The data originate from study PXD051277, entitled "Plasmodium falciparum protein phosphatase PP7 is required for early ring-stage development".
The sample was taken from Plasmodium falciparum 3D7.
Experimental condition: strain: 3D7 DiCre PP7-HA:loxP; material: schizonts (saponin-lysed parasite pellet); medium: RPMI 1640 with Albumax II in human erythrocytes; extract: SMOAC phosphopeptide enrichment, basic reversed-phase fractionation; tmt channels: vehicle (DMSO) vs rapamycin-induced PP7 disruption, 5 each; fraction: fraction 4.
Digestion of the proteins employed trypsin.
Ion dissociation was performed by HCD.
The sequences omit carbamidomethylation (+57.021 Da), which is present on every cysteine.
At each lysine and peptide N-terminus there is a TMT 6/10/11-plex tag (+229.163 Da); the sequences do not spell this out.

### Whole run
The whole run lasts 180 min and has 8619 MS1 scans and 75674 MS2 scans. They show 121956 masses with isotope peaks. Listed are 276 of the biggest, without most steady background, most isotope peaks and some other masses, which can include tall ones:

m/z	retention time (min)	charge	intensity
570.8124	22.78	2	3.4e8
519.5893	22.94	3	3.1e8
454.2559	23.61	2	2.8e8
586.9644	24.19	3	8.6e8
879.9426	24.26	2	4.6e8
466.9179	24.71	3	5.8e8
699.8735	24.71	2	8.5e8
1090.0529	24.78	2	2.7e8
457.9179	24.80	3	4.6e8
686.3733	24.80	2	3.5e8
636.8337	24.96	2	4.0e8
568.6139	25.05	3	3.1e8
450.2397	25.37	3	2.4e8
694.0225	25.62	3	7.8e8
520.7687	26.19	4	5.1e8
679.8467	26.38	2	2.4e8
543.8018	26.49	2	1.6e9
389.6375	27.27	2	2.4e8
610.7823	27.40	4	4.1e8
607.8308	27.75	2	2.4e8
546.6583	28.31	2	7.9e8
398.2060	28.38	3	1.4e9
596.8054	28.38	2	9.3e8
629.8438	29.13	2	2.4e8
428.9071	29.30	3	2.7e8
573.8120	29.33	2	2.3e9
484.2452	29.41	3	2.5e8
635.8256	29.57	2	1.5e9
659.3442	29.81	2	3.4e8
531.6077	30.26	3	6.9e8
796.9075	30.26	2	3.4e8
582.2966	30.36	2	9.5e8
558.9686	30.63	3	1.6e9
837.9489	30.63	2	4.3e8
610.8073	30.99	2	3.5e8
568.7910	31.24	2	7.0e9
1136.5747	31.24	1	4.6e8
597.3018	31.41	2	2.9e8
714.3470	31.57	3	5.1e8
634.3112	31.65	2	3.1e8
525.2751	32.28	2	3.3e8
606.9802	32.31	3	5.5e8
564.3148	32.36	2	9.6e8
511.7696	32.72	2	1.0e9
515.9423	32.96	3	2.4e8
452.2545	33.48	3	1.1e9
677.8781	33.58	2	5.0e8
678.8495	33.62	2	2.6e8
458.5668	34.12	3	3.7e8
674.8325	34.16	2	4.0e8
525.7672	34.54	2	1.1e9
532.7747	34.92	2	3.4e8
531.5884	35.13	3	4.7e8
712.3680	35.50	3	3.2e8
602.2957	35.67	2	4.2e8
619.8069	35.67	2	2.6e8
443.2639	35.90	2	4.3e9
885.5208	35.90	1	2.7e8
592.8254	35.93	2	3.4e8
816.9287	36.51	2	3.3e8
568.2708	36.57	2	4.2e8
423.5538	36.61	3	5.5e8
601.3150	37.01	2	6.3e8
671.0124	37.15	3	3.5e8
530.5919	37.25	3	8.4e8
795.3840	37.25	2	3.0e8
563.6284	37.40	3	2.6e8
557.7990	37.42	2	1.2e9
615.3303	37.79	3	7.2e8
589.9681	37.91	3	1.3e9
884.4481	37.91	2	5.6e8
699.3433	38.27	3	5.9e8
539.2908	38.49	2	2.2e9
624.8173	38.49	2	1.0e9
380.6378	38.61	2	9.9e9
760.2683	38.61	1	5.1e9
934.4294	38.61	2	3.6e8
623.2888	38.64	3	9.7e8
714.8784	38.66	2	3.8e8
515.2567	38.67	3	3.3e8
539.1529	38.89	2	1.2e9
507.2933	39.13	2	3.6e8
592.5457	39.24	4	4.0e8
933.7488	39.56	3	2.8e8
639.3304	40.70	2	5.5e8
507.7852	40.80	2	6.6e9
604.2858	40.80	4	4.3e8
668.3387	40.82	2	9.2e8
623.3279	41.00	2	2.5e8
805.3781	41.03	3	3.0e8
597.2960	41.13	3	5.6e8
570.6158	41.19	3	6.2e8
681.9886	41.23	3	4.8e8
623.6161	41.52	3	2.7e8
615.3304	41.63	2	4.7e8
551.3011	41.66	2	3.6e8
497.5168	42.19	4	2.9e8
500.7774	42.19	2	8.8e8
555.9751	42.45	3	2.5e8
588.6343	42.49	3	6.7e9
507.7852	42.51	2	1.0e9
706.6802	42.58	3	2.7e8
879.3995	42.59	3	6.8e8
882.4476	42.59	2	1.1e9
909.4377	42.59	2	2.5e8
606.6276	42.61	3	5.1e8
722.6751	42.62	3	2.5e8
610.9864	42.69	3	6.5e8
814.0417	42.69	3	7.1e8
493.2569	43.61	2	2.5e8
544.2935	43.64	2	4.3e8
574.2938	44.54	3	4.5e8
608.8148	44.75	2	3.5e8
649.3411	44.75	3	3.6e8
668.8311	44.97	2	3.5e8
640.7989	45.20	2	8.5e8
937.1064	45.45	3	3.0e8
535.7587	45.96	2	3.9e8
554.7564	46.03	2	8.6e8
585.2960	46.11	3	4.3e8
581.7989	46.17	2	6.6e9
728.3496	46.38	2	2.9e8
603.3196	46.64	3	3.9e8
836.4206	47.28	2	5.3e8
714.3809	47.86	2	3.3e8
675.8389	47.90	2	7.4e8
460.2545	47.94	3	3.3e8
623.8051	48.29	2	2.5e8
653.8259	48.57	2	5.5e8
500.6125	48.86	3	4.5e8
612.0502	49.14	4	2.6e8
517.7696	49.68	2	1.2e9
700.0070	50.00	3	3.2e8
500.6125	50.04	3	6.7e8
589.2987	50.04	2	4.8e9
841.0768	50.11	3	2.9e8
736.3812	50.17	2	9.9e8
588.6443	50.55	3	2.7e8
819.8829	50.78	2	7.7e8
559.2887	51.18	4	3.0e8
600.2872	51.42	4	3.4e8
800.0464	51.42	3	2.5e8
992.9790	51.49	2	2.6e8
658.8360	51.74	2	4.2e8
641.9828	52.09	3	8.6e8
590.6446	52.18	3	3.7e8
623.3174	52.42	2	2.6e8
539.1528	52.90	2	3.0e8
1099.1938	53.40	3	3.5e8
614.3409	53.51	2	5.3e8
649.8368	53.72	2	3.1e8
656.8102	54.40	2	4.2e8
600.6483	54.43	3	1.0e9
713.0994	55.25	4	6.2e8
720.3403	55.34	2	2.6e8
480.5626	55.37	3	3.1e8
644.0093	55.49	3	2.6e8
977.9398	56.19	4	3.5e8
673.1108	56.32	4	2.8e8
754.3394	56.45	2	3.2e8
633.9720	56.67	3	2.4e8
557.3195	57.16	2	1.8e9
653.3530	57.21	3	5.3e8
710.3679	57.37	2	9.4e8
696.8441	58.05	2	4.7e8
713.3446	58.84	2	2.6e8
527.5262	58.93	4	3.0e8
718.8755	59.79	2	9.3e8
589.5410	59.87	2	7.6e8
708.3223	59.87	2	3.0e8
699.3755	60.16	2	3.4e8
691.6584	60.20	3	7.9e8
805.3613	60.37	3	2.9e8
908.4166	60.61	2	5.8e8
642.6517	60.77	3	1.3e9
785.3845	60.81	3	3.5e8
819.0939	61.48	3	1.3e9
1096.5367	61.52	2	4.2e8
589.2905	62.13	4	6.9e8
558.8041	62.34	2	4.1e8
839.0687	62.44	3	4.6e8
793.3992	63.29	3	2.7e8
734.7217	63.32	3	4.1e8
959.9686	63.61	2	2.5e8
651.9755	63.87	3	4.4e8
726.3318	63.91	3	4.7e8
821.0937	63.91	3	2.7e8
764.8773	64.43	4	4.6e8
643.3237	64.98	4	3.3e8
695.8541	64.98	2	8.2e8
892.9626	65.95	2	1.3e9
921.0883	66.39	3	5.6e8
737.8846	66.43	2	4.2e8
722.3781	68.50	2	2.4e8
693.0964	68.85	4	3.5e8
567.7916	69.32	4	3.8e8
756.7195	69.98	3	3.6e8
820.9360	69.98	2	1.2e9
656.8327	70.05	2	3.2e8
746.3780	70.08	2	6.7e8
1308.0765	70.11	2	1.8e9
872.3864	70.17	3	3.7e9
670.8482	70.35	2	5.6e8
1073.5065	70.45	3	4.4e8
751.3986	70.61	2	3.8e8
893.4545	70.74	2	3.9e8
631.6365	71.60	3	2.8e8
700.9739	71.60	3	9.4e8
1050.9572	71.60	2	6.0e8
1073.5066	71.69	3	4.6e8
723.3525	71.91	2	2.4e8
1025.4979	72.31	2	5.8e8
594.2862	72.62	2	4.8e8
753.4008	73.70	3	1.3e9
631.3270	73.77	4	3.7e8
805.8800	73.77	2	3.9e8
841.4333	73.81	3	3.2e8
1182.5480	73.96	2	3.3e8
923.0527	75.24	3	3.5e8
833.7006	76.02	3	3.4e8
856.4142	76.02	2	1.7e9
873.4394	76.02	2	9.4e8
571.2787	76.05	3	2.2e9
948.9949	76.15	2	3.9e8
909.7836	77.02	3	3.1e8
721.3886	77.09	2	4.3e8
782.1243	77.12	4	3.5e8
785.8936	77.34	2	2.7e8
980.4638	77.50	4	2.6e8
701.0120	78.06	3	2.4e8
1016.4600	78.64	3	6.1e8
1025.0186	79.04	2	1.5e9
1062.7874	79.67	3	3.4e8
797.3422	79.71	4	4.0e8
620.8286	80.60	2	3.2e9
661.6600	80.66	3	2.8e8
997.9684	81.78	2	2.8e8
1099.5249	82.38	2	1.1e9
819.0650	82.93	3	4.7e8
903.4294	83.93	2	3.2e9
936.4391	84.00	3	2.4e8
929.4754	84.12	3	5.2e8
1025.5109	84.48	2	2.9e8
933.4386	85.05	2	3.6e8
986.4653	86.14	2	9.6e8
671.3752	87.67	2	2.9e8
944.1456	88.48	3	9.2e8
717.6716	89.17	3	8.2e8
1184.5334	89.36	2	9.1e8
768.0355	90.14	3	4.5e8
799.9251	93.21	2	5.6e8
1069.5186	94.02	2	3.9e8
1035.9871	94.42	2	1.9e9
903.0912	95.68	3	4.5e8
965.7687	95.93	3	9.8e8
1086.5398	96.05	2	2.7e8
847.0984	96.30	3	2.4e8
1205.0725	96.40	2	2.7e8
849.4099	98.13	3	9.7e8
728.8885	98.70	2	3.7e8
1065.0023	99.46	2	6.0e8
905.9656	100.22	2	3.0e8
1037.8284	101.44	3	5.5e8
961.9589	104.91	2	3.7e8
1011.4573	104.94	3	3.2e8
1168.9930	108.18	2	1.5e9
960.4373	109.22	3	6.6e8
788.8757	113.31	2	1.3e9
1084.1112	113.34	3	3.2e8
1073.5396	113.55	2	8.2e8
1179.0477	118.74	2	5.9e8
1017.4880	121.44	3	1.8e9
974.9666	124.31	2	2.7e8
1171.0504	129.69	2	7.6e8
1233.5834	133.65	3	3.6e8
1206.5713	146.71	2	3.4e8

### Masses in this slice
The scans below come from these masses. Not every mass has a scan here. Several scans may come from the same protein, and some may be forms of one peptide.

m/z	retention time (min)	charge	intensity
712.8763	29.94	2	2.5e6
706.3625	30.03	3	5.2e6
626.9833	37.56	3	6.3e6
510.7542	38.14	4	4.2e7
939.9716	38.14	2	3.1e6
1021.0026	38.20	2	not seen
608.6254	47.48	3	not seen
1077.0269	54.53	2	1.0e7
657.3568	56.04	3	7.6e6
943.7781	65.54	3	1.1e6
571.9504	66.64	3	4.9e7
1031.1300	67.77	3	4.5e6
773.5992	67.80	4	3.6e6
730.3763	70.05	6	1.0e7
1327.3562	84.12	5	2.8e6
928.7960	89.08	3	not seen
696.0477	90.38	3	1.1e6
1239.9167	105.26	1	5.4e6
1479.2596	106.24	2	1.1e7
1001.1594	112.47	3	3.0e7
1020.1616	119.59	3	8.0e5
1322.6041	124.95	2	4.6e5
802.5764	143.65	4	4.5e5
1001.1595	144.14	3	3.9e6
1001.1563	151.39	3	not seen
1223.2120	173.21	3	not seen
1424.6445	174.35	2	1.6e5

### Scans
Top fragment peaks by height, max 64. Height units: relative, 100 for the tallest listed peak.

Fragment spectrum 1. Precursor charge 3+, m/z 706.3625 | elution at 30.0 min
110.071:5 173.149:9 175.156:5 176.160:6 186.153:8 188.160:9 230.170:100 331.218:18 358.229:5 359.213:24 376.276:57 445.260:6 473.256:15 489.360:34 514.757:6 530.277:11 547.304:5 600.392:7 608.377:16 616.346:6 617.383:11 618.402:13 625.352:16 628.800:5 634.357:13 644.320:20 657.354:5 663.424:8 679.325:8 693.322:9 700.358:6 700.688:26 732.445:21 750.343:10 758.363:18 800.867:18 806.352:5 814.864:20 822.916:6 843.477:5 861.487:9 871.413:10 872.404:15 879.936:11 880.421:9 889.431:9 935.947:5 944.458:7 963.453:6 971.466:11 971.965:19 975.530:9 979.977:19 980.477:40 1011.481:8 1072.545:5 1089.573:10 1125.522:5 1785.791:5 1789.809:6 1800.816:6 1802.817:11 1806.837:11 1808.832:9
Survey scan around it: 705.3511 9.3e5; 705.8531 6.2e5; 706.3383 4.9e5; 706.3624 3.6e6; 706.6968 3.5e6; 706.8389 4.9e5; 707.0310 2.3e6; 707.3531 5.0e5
Candidate: ENGNNNRNNENELK
Match confidence: 99%
Assignments:
| m/z | ion |
|---|---|
| 230.170 | whole tag |
| 331.218 | a1 |
| 359.213 | b1 |
| 376.276 | y1 |
| 445.260 | a2 |
| 473.256 | b2 |
| 489.360 | y2 |
| 514.757 | b7^2+ |
| 530.277 | b3 |
| 600.392 | y3-H2O |
| 618.402 | y3 |
| 628.800 | b9^2+ |
| 644.320 | b4 |
| 693.322 | b10^2+ |
| 700.358 | precursor-H2O^3+ |
| 700.688 | precursor-NH3^3+ |
| 732.445 | y4 |
| 750.343 | b11^2+ |
| 758.363 | b5 |
| 806.352 | b12-NH3^2+ |
| 814.864 | b12^2+ |
| 822.916 | y12^2+ |
| 843.477 | y5-H2O |
| 861.487 | y5 |
| 871.413 | b13^2+ |
| 872.404 | b6 |
| 879.936 | y13^2+ |
| 975.530 | y6 |
| 1011.481 | b7-NH3 |
| 1072.545 | y7-NH3 |
| 1089.573 | y7 |
| 1125.522 | b8-NH3 |

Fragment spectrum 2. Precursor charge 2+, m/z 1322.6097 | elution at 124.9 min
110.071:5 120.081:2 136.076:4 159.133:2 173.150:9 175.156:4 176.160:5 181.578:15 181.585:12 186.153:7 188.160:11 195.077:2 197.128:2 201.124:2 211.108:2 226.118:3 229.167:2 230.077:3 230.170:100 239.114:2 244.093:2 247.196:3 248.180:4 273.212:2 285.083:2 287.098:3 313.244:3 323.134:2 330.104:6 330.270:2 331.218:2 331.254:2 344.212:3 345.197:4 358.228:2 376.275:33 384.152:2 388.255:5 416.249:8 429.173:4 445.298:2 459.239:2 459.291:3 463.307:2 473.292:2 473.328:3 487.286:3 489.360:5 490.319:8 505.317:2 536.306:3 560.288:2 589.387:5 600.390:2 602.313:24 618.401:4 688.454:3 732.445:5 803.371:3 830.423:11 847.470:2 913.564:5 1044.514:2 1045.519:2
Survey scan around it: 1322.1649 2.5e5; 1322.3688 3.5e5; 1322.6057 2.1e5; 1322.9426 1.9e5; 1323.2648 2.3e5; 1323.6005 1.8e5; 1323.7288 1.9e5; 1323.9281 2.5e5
Candidate: WADIDVDDDES(+79.97)INDNEIK
Match confidence: 99%
Assignments:
| m/z | ion |
|---|---|
| 230.170 | whole tag |
| 376.275 | y1 |
| 388.255 | a1 |
| 416.249 | b1 |
| 459.291 | a2 |
| 487.286 | b2 |
| 489.360 | y2 |
| 600.390 | y3-H2O |
| 602.313 | b3 |
| 618.401 | y3 |
| 732.445 | y4 |
| 830.423 | b5 |
| 847.470 | y5 |
| 1044.514 | b7 |
| 1045.519 | b7 13C |

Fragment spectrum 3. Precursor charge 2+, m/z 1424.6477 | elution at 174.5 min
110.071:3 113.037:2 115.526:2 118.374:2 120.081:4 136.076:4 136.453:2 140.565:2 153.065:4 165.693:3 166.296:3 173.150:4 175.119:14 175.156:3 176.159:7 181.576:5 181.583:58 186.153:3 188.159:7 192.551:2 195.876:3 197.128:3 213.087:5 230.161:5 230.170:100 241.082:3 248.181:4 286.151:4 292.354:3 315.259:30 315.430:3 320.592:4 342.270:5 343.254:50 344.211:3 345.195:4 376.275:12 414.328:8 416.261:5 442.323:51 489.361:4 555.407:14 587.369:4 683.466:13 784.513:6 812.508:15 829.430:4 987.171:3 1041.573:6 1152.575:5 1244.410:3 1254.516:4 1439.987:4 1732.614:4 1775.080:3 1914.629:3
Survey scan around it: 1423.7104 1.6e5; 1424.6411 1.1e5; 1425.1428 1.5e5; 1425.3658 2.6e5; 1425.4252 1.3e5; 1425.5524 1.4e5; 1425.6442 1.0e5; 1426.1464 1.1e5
Candidate: no peptide assigned

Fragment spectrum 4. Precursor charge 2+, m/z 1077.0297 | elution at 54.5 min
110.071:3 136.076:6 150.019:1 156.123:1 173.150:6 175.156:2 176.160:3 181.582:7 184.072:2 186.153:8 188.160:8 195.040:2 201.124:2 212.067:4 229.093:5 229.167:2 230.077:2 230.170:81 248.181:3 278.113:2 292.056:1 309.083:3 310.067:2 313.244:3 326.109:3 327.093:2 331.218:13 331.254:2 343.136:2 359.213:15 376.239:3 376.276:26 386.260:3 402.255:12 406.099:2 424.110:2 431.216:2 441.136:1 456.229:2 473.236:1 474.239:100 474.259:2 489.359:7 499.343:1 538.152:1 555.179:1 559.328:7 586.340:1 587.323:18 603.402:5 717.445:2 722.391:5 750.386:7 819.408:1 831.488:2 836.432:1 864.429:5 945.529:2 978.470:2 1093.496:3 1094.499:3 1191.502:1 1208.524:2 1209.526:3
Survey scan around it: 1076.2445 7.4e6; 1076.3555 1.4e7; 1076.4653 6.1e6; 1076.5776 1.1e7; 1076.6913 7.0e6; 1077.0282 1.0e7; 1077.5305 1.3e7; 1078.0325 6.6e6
Candidate: EDIYNNDDNNNNIK
Match confidence: 99%
Assignments:
| m/z | ion |
|---|---|
| 136.076 | Y immonium |
| 229.093 | internal NN |
| 230.077 | internal ND |
| 230.170 | whole tag |
| 278.113 | internal YN |
| 331.218 | a1 |
| 343.136 | internal NNN |
| 359.213 | b1 |
| 376.276 | y1 |
| 456.229 | b2-H2O |
| 474.239 | b2 |
| 489.359 | y2 |
| 559.328 | a3 |
| 587.323 | b3 |
| 603.402 | y3 |
| 717.445 | y4 |
| 722.391 | a4 |
| 750.386 | b4 |
| 831.488 | y5 |
| 836.432 | a5 |
| 864.429 | b5 |
| 945.529 | y6 |
| 978.470 | b6 |
| 1093.496 | b7 |
| 1094.499 | b7 13C |
| 1191.502 | b8-NH3 |
| 1208.524 | b8 |
| 1209.526 | b8 13C |

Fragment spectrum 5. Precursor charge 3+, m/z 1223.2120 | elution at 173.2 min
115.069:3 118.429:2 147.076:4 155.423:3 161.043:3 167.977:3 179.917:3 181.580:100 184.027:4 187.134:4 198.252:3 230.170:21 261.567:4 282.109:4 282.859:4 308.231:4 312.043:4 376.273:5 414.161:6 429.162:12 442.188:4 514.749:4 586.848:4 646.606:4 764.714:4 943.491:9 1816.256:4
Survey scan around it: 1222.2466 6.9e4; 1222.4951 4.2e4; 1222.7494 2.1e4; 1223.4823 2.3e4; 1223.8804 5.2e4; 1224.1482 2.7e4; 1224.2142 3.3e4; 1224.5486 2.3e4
Candidate: not identified

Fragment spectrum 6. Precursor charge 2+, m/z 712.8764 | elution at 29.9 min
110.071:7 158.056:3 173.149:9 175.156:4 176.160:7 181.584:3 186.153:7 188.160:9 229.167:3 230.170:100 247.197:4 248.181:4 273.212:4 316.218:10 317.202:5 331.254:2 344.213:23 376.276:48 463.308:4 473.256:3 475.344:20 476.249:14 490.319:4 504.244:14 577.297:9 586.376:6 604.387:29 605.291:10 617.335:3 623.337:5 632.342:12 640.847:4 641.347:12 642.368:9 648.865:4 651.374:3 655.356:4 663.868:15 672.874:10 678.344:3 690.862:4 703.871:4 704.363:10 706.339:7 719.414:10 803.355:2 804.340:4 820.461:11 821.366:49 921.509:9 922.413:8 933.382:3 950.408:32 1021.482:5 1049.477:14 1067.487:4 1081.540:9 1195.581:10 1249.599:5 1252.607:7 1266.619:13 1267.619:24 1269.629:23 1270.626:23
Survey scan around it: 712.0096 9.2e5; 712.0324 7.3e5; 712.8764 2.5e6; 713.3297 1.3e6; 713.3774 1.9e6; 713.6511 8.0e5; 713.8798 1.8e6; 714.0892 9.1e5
Candidate: NCTTDEVK
Match confidence: 99%
Assignments:
| m/z | ion |
|---|---|
| 230.170 | whole tag |
| 316.218 | a1 |
| 344.213 | b1 |
| 376.276 | y1 |
| 475.344 | y2 |
| 476.249 | a2 |
| 504.244 | b2 |
| 577.297 | a3 |
| 586.376 | y3-H2O |
| 604.387 | y3 |
| 605.291 | b3 |
| 678.344 | a4 |
| 703.871 | precursor-H2O^2+ |
| 704.363 | precursor-NH3^2+ |
| 706.339 | b4 |
| 719.414 | y4 |
| 803.355 | b5-H2O |
| 804.340 | b5-NH3 |
| 820.461 | y5 |
| 821.366 | b5 |
| 921.509 | y6 |
| 922.413 | a6 |
| 933.382 | b6-NH3 |
| 950.408 | b6 |
| 1021.482 | a7 |
| 1049.477 | b7 |
| 1081.540 | y7 |

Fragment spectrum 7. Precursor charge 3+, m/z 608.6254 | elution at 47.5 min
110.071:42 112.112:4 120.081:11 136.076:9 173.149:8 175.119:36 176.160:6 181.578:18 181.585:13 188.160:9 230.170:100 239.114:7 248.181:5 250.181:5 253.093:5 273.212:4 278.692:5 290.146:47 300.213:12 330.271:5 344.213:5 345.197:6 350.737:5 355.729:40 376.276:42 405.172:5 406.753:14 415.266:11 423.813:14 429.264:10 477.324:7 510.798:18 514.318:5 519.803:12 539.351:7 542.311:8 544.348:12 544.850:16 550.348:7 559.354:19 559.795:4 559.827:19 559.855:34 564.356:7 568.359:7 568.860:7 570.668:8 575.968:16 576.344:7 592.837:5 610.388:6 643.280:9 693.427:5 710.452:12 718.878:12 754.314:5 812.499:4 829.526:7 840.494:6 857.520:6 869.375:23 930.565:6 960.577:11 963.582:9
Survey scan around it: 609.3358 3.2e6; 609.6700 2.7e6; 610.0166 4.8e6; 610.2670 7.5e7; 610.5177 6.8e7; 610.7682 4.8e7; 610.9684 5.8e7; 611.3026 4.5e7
Candidate: LRGAT(+79.97)FPETHDDR
Match confidence: 99%
Assignments:
| m/z | ion |
|---|---|
| 110.071 | H immonium |
| 120.081 | F immonium |
| 175.119 | y1 |
| 230.170 | whole tag |
| 250.181 | b2^2+ |
| 278.692 | b3^2+ |
| 290.146 | y2 |
| 355.729 | b5-H3PO4^2+ |
| 405.172 | y3 |
| 429.264 | b6-H3PO4^2+ |
| 539.351 | b3-NH3 |
| 542.311 | b8-H3PO4^2+ |
| 575.968 | precursor-H3PO4^3+ |
| 592.837 | b9-H3PO4^2+ |
| 610.388 | b4-NH3 |
| 643.280 | y5 |
| 710.452 | b5-H3PO4 |
| 718.878 | b11-H3PO4^2+ |
| 754.314 | y6-H2O |
| 857.520 | b6-H3PO4 |
| 869.375 | y7 |

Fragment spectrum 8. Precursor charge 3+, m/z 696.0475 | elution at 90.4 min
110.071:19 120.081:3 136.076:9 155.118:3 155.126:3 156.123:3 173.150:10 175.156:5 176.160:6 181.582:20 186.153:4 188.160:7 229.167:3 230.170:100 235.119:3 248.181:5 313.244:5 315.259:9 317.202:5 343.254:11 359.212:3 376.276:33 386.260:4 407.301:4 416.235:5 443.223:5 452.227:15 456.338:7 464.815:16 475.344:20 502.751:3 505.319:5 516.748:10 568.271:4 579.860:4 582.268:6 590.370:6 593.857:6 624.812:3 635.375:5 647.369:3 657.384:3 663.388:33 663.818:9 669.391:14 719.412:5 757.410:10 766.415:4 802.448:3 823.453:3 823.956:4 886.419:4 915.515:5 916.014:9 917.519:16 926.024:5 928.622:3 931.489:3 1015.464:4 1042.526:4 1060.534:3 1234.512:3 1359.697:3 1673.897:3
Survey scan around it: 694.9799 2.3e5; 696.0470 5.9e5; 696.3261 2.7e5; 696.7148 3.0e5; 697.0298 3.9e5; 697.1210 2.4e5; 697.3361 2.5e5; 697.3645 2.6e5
Candidate: ILKDEET(+79.97)EDVK
Match confidence: 99%
Assignments:
| m/z | ion |
|---|---|
| 230.170 | whole tag |
| 315.259 | a1 |
| 343.254 | b1 |
| 376.276 | y1 |
| 407.301 | b3^2+ |
| 456.338 | b2 |
| 464.815 | b4^2+ |
| 475.344 | y2 |
| 590.370 | y3 |
| 593.857 | b6^2+ |
| 635.375 | b7-H3PO4^2+ |
| 663.388 | precursor-H3PO4^3+ |
| 719.412 | y4 |
| 757.410 | b9-H3PO4^2+ |
| 802.448 | y5-H3PO4 |
| 823.453 | y10-H3PO4^2+ |
| 823.956 | y10-H3PO4^2+ 13C |
| 928.622 | b4 |
| 931.489 | y6-H3PO4 |
| 1060.534 | y7-H3PO4 |

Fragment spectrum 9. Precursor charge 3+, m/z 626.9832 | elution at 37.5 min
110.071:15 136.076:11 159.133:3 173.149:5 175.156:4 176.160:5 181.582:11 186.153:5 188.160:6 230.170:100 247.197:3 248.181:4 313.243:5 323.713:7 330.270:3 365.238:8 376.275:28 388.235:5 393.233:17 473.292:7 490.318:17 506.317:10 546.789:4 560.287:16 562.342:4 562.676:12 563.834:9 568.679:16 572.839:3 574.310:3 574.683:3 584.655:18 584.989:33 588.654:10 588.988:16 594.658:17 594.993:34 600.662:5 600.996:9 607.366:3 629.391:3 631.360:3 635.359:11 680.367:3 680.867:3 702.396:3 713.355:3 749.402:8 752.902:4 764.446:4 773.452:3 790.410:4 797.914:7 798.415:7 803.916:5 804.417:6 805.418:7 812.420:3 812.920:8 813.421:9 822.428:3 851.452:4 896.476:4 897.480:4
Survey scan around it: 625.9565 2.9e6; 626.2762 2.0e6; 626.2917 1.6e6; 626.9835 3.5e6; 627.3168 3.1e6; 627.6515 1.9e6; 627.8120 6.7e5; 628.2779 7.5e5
Candidate: YIENTS(+79.97)SERNK
Match confidence: 40%
Also possible: YIENTSS(+79.97)ERNK, probability 35%; YIENT(+79.97)SSERNK, probability 25%
Assignments (top candidate):
| m/z | ion |
|---|---|
| 136.076 | Y immonium |
| 230.170 | whole tag |
| 323.713 | y3^2+ |
| 365.238 | a1 |
| 376.275 | y1 |
| 388.235 | y4^2+ |
| 393.233 | b1 |
| 473.292 | y2-NH3 |
| 490.318 | y2 |
| 506.317 | b2 |
| 607.366 | a3 |
| 629.391 | y3-NH3 |
| 635.359 | b3 |
| 749.402 | b4 |

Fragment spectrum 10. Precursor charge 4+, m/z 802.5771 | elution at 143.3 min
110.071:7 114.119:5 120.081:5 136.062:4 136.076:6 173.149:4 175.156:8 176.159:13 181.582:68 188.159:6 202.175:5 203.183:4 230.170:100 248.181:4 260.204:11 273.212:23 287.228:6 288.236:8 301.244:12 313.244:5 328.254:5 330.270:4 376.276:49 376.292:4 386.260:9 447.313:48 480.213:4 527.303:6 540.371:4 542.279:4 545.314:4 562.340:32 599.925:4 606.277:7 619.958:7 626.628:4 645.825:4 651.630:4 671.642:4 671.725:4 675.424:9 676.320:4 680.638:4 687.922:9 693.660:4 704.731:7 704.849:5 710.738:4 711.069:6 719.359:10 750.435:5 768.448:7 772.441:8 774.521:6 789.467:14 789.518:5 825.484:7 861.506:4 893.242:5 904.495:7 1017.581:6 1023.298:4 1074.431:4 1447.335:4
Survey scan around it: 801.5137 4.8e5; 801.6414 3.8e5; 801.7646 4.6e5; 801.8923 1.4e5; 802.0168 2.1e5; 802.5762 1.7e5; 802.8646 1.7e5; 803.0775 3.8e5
Candidate: none found

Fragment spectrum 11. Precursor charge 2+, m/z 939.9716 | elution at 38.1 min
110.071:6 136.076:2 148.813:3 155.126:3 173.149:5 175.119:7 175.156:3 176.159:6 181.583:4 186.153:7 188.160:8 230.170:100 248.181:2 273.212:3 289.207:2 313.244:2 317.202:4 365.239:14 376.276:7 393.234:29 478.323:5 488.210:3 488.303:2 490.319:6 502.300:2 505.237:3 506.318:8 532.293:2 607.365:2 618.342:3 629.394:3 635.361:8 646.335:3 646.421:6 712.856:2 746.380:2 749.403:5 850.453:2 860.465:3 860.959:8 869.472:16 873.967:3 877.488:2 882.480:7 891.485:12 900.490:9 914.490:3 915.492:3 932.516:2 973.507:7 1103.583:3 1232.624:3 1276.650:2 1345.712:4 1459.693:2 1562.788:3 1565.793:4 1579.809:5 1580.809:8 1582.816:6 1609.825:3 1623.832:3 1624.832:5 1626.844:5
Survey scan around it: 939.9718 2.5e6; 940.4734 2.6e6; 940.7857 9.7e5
Candidate: YIENTS(+79.97)SERNK
Match confidence: 55%
Also possible: YIENTSS(+79.97)ERNK, probability 40%
Assignments (top candidate):
| m/z | ion |
|---|---|
| 136.076 | Y immonium |
| 230.170 | whole tag |
| 365.239 | a1 |
| 376.276 | y1 |
| 393.234 | b1 |
| 478.323 | a2 |
| 488.303 | b2-H2O |
| 490.319 | y2 |
| 506.318 | b2 |
| 607.365 | a3 |
| 629.394 | y3-NH3 |
| 635.361 | b3 |
| 646.421 | y3 |
| 749.403 | b4 |
| 850.453 | b5 |

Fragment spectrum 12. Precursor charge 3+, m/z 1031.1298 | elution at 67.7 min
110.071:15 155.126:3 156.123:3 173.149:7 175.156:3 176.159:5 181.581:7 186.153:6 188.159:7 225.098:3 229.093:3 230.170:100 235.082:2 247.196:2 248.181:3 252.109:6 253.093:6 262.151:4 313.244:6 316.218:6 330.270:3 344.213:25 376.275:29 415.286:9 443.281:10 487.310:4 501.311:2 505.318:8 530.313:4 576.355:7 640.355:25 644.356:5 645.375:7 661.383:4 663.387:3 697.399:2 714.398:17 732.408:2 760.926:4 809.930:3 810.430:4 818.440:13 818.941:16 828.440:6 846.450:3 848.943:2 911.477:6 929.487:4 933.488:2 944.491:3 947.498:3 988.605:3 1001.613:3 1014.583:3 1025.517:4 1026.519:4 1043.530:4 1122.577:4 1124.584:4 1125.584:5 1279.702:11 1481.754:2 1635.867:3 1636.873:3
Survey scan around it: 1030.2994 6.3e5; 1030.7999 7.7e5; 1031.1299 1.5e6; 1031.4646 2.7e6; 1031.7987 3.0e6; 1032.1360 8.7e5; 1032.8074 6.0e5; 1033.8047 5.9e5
Candidate: NVSNKYDIQDHNT(+79.97)NS(+79.97)S(+79.97)AEK
Match confidence: 90%
Assignments:
| m/z | ion |
|---|---|
| 110.071 | H immonium |
| 230.170 | whole tag |
| 316.218 | a1 |
| 344.213 | b1 |
| 376.275 | y1 |
| 415.286 | a2 |
| 443.281 | b2 |
| 487.310 | y2-H2O |
| 501.311 | b5^2+ |
| 505.318 | y2 |
| 530.313 | b3 |
| 576.355 | y3 |
| 640.355 | b7^2+ |
| 644.356 | b4 |
| 645.375 | y4-H3PO4 |
| 760.926 | b9^2+ |
| 809.930 | b10-NH3^2+ |
| 810.430 | b10-NH3^2+ 13C |
| 818.440 | b10^2+ |
| 818.941 | b10^2+ 13C |
| 1001.613 | b5 |
| 1279.702 | b7 |
| 1635.867 | b10 |
| 1636.873 | b10 13C |

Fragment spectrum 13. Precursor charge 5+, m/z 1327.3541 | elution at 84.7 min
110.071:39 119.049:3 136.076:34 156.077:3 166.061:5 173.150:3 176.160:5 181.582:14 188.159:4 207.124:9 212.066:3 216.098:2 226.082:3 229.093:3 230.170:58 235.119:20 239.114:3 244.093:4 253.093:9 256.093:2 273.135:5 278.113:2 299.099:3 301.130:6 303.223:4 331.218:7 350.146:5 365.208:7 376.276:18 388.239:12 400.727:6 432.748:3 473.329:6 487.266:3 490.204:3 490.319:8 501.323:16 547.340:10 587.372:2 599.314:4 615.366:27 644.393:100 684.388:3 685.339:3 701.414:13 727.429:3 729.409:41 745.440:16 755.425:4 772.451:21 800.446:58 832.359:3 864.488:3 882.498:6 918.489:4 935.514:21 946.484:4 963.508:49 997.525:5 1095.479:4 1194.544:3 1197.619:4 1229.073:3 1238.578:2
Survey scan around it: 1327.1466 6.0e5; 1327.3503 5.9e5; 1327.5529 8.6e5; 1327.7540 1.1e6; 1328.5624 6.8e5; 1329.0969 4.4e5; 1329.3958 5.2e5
Candidate: no confident match

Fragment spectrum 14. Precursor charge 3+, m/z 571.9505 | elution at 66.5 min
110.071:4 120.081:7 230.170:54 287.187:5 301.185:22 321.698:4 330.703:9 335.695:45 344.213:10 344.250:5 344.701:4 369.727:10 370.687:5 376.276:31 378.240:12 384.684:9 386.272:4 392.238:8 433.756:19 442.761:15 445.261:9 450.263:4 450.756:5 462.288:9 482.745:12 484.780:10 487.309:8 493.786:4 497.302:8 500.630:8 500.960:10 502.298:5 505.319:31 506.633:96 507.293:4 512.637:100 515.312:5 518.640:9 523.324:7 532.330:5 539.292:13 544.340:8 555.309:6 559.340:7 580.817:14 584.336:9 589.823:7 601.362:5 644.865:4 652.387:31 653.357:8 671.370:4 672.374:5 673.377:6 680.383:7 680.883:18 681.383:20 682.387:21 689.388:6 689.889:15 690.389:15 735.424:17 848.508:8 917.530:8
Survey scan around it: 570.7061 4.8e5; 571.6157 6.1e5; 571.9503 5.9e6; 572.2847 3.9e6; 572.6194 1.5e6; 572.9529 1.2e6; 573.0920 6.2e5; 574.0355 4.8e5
Candidate: NTRS(+79.97)LT(+79.97)FEK
Match confidence: 99%
Assignments:
| m/z | ion |
|---|---|
| 120.081 | F immonium |
| 230.170 | whole tag |
| 301.185 | b3^2+ |
| 335.695 | b4-H3PO4^2+ |
| 344.213 | b1 |
| 376.276 | y1 |
| 384.684 | b4^2+ |
| 392.238 | b5-H3PO4^2+ |
| 445.261 | b2 |
| 482.745 | b6-H3PO4^2+ |
| 487.309 | y2-H2O |
| 505.319 | y2 |
| 539.292 | precursor-H3PO4^3+ |
| 584.336 | b3-NH3 |
| 601.362 | b3 |
| 652.387 | y3 |
| 735.424 | y4-H3PO4 |
| 848.508 | y5-H3PO4 |

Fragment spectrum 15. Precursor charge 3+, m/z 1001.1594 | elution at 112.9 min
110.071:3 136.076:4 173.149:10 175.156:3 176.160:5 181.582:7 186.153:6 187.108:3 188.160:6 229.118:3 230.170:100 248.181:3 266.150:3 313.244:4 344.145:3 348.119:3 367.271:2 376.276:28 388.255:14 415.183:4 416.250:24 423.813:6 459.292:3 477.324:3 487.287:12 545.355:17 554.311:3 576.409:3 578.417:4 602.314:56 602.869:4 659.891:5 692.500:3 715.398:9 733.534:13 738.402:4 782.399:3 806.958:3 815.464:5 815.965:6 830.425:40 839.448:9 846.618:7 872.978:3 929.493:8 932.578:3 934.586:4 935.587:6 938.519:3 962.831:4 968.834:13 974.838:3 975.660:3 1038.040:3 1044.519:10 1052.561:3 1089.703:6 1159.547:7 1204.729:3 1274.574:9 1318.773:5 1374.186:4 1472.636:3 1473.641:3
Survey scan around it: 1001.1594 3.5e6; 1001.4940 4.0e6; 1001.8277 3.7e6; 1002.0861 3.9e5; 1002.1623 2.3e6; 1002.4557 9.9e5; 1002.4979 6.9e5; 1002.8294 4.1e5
Against scan 2, the neutral mass is about 357.25 Da heavier. Shared peaks include scan 2's b1, b2, b3, b5, b7 and y1. Shifted by that mass: that scan's y2 to 846.618 (y3 here), y3 to 975.660 (y4 here), y4 to 1089.703 (y5 here), y5 to 1204.729 (y6 here).
Candidate: WADIDVDDDES(+79.97)INDNEIKK
Match confidence: 99%
Assignments:
| m/z | ion |
|---|---|
| 229.118 | internal DI |
| 230.170 | whole tag |
| 344.145 | internal DID |
| 367.271 | y2^2+ |
| 376.276 | y1 |
| 388.255 | a1 |
| 415.183 | internal ADID |
| 416.250 | b1 |
| 423.813 | y3^2+ |
| 459.292 | a2 |
| 487.287 | b2 |
| 545.355 | y5^2+ |
| 602.314 | b3 |
| 602.869 | y6^2+ |
| 659.891 | y7^2+ |
| 715.398 | b4 |
| 733.534 | y2 |
| 815.464 | y10-H3PO4^2+ |
| 815.965 | y10-H3PO4^2+ 13C |
| 830.425 | b5 |
| 846.618 | y3 |
| 872.978 | y11-H3PO4^2+ |
| 929.493 | b6 |
| 975.660 | y4 |
| 1044.519 | b7 |
| 1089.703 | y5 |
| 1159.547 | b8 |
| 1204.729 | y6 |
| 1274.574 | b9 |
| 1318.773 | y7 |
| 1472.636 | b11-H3PO4 |
| 1473.641 | b11-H3PO4 13C |

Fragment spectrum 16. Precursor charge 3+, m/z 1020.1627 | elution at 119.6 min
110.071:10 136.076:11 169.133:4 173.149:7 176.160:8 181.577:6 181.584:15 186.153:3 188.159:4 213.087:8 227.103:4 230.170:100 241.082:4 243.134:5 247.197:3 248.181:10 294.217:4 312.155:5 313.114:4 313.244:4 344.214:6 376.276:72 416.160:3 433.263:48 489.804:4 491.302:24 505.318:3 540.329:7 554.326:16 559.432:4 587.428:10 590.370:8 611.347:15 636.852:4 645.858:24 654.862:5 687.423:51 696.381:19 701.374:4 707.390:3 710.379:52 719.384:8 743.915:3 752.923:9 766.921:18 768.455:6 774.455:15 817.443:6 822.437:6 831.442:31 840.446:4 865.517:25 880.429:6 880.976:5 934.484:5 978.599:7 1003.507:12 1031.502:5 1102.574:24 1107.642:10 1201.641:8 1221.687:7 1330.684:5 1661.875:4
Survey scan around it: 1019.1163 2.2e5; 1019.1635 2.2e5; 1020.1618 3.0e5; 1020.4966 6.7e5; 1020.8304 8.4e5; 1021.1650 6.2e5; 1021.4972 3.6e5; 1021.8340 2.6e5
Candidate: KYDLENS(+79.97)ELEVVS(+79.97)CSPVDK
Match confidence: 99%
Assignments:
| m/z | ion |
|---|---|
| 136.076 | Y immonium |
| 230.170 | whole tag |
| 243.134 | internal LE |
| 294.217 | b1^2+ |
| 312.155 | internal PVD |
| 344.214 | y4^2+ |
| 376.276 | y1 |
| 433.263 | b3^2+ |
| 489.804 | b4^2+ |
| 491.302 | y2 |
| 554.326 | b5^2+ |
| 559.432 | a1 |
| 587.428 | b1 |
| 590.370 | y3 |
| 611.347 | b6^2+ |
| 645.858 | b7-H3PO4^2+ |
| 687.423 | y4 |
| 710.379 | b8-H3PO4^2+ |
| 766.921 | b9-H3PO4^2+ |
| 774.455 | y5 |
| 831.442 | b10-H3PO4^2+ |
| 865.517 | b3 |
| 880.429 | b10^2+ |
| 880.976 | b11-H3PO4^2+ |
| 934.484 | y6 |
| 978.599 | b4 |
| 1003.507 | y7-H3PO4 |
| 1102.574 | y8-H3PO4 |
| 1107.642 | b5 |
| 1201.641 | y9-H3PO4 |
| 1221.687 | b6 |
| 1330.684 | y10-H3PO4 |
| 1661.875 | b10-H3PO4 |

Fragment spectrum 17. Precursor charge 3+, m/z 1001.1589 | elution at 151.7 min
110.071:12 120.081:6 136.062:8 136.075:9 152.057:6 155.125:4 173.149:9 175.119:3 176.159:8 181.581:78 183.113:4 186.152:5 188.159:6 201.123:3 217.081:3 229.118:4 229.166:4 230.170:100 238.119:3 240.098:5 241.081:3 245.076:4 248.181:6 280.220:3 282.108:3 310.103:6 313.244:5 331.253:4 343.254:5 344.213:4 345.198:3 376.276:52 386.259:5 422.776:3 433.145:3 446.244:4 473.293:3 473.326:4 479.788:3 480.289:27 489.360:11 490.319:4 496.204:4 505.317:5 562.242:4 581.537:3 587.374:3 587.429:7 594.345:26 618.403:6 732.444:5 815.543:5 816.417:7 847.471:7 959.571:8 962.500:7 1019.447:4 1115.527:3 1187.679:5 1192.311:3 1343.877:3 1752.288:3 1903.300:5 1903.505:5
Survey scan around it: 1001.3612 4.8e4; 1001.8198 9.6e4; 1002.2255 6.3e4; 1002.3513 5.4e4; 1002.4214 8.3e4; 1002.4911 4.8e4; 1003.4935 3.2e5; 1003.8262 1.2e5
Compared with scan 2, this peptide measures about 357.25 Da heavier. The peaks in common include that scan's y1, y2, y3, y4 and y5. Moved by the same mass: scan 2's b3 to 959.571 (b4 here), b5 to 1187.679 (b6 here).
Candidate: KWADIDVDDDES(+79.97)INDNEIK
Match confidence: 99%
Assignments:
| m/z | ion |
|---|---|
| 230.170 | whole tag |
| 376.276 | y1 |
| 422.776 | b3^2+ |
| 480.289 | b4^2+ |
| 489.360 | y2 |
| 587.429 | b1 |
| 594.345 | b6^2+ |
| 618.403 | y3 |
| 732.444 | y4 |
| 816.417 | b10^2+ |
| 847.471 | y5 |
| 959.571 | b4 |
| 1187.679 | b6 |

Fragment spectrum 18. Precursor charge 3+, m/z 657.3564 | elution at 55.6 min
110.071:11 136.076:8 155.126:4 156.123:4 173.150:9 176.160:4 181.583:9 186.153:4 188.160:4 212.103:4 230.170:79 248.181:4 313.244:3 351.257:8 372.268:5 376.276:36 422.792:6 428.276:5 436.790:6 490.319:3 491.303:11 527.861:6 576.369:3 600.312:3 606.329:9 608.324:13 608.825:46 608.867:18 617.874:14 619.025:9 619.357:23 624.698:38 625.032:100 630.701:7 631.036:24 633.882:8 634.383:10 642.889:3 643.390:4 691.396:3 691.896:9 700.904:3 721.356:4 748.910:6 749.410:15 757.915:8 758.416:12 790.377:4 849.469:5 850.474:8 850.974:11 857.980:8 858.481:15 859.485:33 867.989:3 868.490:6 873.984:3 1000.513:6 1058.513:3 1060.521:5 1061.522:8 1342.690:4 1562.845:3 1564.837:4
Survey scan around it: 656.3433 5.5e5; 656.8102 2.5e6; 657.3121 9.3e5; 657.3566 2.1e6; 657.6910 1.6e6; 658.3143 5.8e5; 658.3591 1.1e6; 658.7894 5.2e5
Candidate: KREPLS(+79.97)DDDK
Match confidence: 99%
Assignments:
| m/z | ion |
|---|---|
| 230.170 | whole tag |
| 372.268 | b2^2+ |
| 376.276 | y1 |
| 428.276 | b3-NH3^2+ |
| 436.790 | b3^2+ |
| 491.303 | y2 |
| 576.369 | b6-H3PO4^2+ |
| 606.329 | y3 |
| 624.698 | precursor-H3PO4^3+ |
| 633.882 | b7-H3PO4^2+ |
| 634.383 | b7-H3PO4^2+ 13C |
| 691.396 | b8-H3PO4^2+ |
| 721.356 | y4 |
| 748.910 | b9-H3PO4^2+ |
| 790.377 | y5-H3PO4 |
| 1000.513 | y7-H3PO4 |

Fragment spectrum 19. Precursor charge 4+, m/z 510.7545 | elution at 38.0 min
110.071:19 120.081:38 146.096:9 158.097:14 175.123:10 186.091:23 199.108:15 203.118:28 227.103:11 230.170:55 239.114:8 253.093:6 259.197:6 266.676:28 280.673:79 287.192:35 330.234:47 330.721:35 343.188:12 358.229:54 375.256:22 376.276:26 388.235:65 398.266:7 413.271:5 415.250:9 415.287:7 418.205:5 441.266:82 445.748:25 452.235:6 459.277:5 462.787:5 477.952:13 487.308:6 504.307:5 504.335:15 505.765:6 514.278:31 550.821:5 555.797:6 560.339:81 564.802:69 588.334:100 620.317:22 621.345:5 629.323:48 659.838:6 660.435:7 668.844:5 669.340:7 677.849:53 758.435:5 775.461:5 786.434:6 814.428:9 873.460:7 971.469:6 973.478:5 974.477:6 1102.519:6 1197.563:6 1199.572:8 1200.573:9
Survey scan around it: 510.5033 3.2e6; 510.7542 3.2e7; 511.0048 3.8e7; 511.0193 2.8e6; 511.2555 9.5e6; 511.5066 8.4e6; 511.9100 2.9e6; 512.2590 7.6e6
Candidate: GAT(+79.97)FPETHDDRQK
Match confidence: 90%
Also possible: GATFPET(+79.97)HDDRQK, probability 5%
Assignments (top candidate):
| m/z | ion |
|---|---|
| 110.071 | H immonium |
| 120.081 | F immonium |
| 199.108 | internal PE-CO |
| 227.103 | internal PE |
| 230.170 | whole tag |
| 239.114 | internal TH |
| 253.093 | internal HD |
| 259.197 | a1 |
| 287.192 | b1 |
| 330.234 | a2 |
| 330.721 | y3^2+ |
| 343.188 | y6^3+ |
| 358.229 | b2 |
| 376.276 | y1 |
| 388.235 | y4^2+ |
| 441.266 | b3-H3PO4 |
| 445.748 | y5^2+ |
| 452.235 | y9^3+ |
| 487.308 | y2-NH3 |
| 504.335 | y2 |
| 505.765 | y6-NH3^2+ |
| 514.278 | y6^2+ |
| 555.797 | y7-H2O^2+ |
| 564.802 | y7^2+ |
| 588.334 | b4-H3PO4 |
| 620.317 | y8-H2O^2+ |
| 629.323 | y8^2+ |
| 660.435 | y3 |
| 668.844 | y9-H2O^2+ |
| 669.340 | y9-NH3^2+ |
| 677.849 | y9^2+ |
| 758.435 | y4-NH3 |
| 775.461 | y4 |
| 814.428 | b6-H3PO4 |
| 873.460 | y5-NH3 |

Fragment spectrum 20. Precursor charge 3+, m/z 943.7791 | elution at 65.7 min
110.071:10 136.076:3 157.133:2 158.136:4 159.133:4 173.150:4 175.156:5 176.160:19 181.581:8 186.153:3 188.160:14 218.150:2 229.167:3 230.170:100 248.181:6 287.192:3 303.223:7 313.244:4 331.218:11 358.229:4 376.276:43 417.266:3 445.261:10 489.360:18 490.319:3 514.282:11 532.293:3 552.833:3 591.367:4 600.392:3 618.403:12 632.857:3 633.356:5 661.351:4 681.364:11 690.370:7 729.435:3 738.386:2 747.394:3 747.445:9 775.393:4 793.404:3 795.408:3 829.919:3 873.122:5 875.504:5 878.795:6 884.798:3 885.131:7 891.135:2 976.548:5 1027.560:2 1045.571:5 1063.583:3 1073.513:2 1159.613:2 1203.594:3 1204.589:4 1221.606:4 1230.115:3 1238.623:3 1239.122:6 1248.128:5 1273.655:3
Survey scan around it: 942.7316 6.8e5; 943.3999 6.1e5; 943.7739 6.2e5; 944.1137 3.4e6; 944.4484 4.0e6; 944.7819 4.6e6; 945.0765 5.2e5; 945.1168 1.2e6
Candidate: none found

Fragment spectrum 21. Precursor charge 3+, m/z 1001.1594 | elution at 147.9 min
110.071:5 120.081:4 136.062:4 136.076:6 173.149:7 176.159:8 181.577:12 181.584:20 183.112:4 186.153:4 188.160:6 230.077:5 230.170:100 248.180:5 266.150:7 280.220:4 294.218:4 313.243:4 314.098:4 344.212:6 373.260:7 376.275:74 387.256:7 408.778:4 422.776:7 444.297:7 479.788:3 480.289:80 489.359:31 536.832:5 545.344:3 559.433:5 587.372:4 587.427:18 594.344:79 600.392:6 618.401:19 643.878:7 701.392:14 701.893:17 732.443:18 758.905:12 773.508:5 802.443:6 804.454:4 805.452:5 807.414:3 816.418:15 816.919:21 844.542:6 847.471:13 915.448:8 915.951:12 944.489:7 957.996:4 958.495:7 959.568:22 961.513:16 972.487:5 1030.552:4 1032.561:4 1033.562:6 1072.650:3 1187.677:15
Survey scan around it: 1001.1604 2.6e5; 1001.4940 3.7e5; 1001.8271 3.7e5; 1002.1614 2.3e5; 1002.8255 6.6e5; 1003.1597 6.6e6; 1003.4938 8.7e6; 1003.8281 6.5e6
Same precursor as scan 17, but 4 min earlier. The peaks in common include that scan's b6, b6^2+, b10^2+, y1, y2, y3, y4 and y5.
Candidate: KWADIDVDDDES(+79.97)INDNEIK
Match confidence: 99%
Assignments:
| m/z | ion |
|---|---|
| 230.077 | internal ND |
| 230.170 | whole tag |
| 294.218 | b1^2+ |
| 376.275 | y1 |
| 387.256 | b2^2+ |
| 422.776 | b3^2+ |
| 480.289 | b4^2+ |
| 489.359 | y2 |
| 536.832 | b5^2+ |
| 559.433 | a1 |
| 587.427 | b1 |
| 594.344 | b6^2+ |
| 600.392 | y3-H2O |
| 618.401 | y3 |
| 643.878 | b7^2+ |
| 701.392 | b8^2+ |
| 701.893 | b8^2+ 13C |
| 732.443 | y4 |
| 758.905 | b9^2+ |
| 773.508 | b2 |
| 807.414 | b10-H2O^2+ |
| 816.418 | b10^2+ |
| 816.919 | b10^2+ 13C |
| 844.542 | b3 |
| 847.471 | y5 |
| 915.448 | b12-H3PO4^2+ |
| 915.951 | b12-H3PO4^2+ 13C |
| 944.489 | y6-NH3 |
| 959.568 | b4 |
| 961.513 | y6 |
| 1072.650 | b5 |
| 1187.677 | b6 |

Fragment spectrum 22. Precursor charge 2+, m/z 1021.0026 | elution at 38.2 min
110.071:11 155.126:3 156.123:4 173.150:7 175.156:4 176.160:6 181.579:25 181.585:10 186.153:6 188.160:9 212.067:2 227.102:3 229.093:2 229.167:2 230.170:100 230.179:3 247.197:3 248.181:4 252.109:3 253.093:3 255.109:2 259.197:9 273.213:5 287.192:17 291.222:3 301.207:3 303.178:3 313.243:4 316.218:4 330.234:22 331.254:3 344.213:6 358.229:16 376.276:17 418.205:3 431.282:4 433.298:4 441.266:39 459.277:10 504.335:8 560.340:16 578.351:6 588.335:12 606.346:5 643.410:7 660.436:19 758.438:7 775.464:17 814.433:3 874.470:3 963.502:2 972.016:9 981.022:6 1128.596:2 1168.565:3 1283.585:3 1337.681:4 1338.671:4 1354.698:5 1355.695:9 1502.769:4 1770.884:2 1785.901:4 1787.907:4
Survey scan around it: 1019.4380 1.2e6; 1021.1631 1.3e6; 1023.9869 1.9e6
Candidate: GAT(+79.97)FPETHDDRQK at M+1
Match confidence: 98%
Assignments:
| m/z | ion |
|---|---|
| 110.071 | H immonium |
| 230.170 | whole tag |
| 259.197 | a1 |
| 287.192 | b1 |
| 330.234 | a2 |
| 358.229 | b2 |
| 376.276 | y1 |
| 441.266 | b3-H3PO4 |
| 504.335 | y2 |
| 588.335 | b4-H3PO4 |
| 643.410 | y3-NH3 |
| 660.436 | y3 |
| 758.438 | y4-NH3 |
| 775.464 | y4 |
| 814.433 | b6-H3PO4 |
| 1128.596 | y7 |
| 1354.698 | y9 |
| 1355.695 | y9 13C |

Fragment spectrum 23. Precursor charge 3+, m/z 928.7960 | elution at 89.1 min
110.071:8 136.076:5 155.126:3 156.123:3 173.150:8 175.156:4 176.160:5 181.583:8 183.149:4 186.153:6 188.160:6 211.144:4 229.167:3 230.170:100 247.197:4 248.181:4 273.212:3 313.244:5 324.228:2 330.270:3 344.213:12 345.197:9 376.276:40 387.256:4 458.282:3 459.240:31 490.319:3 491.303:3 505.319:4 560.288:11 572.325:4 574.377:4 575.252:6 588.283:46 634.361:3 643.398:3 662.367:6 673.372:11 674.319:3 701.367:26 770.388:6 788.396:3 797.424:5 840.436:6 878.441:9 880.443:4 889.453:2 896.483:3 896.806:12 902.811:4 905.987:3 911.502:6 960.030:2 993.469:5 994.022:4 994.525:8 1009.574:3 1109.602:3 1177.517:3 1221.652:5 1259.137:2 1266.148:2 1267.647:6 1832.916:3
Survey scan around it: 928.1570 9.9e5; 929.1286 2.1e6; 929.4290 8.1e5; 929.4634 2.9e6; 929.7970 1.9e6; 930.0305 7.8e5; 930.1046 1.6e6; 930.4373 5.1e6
Candidate: no peptide assigned

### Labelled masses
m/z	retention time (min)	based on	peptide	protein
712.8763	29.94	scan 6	NCTTDEVK	HSP40, subfamily A (Q8IL88)
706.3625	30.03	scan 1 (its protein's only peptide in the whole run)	ENGNNNRNNENELK	Merozoite surface protein 5 (Q7KWJ3) (rests on one peptide)
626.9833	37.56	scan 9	YIENTS(+79.97)SERNK (site uncertain)	Tyrosine kinase-like protein (Q8IDK6)
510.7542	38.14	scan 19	GAT(+79.97)FPETHDDRQK (site uncertain)	Tyrosine kinase-like protein (Q8IDK6)
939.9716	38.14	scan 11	YIENTS(+79.97)SERNK (site uncertain)	Tyrosine kinase-like protein (Q8IDK6)
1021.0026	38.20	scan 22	GAT(+79.97)FPETHDDRQK at M+1	Tyrosine kinase-like protein (Q8IDK6)
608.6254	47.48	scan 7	LRGAT(+79.97)FPETHDDR	Tyrosine kinase-like protein (Q8IDK6)
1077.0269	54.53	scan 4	EDIYNNDDNNNNIK	HP12 protein homolog, putative (Q8ILD4)
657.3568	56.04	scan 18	KREPLS(+79.97)DDDK	DNA repair and recombination protein RAD54, putative (Q8IAN4)
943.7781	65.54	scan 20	unlabelled	-
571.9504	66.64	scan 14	NTRS(+79.97)LT(+79.97)FEK	HP12 protein homolog, putative (Q8ILD4)
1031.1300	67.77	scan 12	NVSNKYDIQDHNT(+79.97)NS(+79.97)S(+79.97)AEK	Tyrosine kinase-like protein (Q8IDK6)
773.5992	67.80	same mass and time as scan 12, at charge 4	NVSNKYDIQDHNT(+79.97)NS(+79.97)S(+79.97)AEK	Tyrosine kinase-like protein (Q8IDK6)
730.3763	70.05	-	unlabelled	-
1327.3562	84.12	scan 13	unlabelled	-
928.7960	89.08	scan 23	unlabelled	-
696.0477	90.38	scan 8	ILKDEET(+79.97)EDVK	Eukaryotic translation initiation factor 3 subunit G (Q8IAZ3)
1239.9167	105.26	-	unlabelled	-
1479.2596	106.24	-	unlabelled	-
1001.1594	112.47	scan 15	WADIDVDDDES(+79.97)INDNEIKK	Eukaryotic translation initiation factor 3 subunit G (Q8IAZ3)
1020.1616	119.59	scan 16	KYDLENS(+79.97)ELEVVS(+79.97)CSPVDK	HSP40, subfamily A (Q8IL88)
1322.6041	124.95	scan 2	WADIDVDDDES(+79.97)INDNEIK	Eukaryotic translation initiation factor 3 subunit G (Q8IAZ3)
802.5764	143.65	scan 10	unlabelled	-
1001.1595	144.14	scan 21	KWADIDVDDDES(+79.97)INDNEIK	Eukaryotic translation initiation factor 3 subunit G (Q8IAZ3)
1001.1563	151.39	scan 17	KWADIDVDDDES(+79.97)INDNEIK	Eukaryotic translation initiation factor 3 subunit G (Q8IAZ3)
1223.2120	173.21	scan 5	unlabelled	-
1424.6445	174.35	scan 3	unlabelled	-

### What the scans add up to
- Scans 2, 8, 15, 17 and 21: 4 peptides of Eukaryotic translation initiation factor 3 subunit G (PF3D7_0815600, Q8IAZ3). These scans cover residues 7-26 and 151-161 of its 268 residues.
- Scans 4 and 14: 2 peptides of HP12 protein homolog, putative (PF3D7_1432800, Q8ILD4). These scans cover residues 236-244 and 580-593 of its 733 residues.
- Scans 6 and 16: 2 peptides of HSP40, subfamily A (PF3D7_1437900, Q8IL88). These scans cover residues 37-44 and 368-386 of its 424 residues.
- Scans 7, 9, 11, 12, 19 and 22: 4 peptides of Tyrosine kinase-like protein (PF3D7_1349300, Q8IDK6). These scans cover residues 403-421, 438-448 and 1264-1278 of its 1807 residues.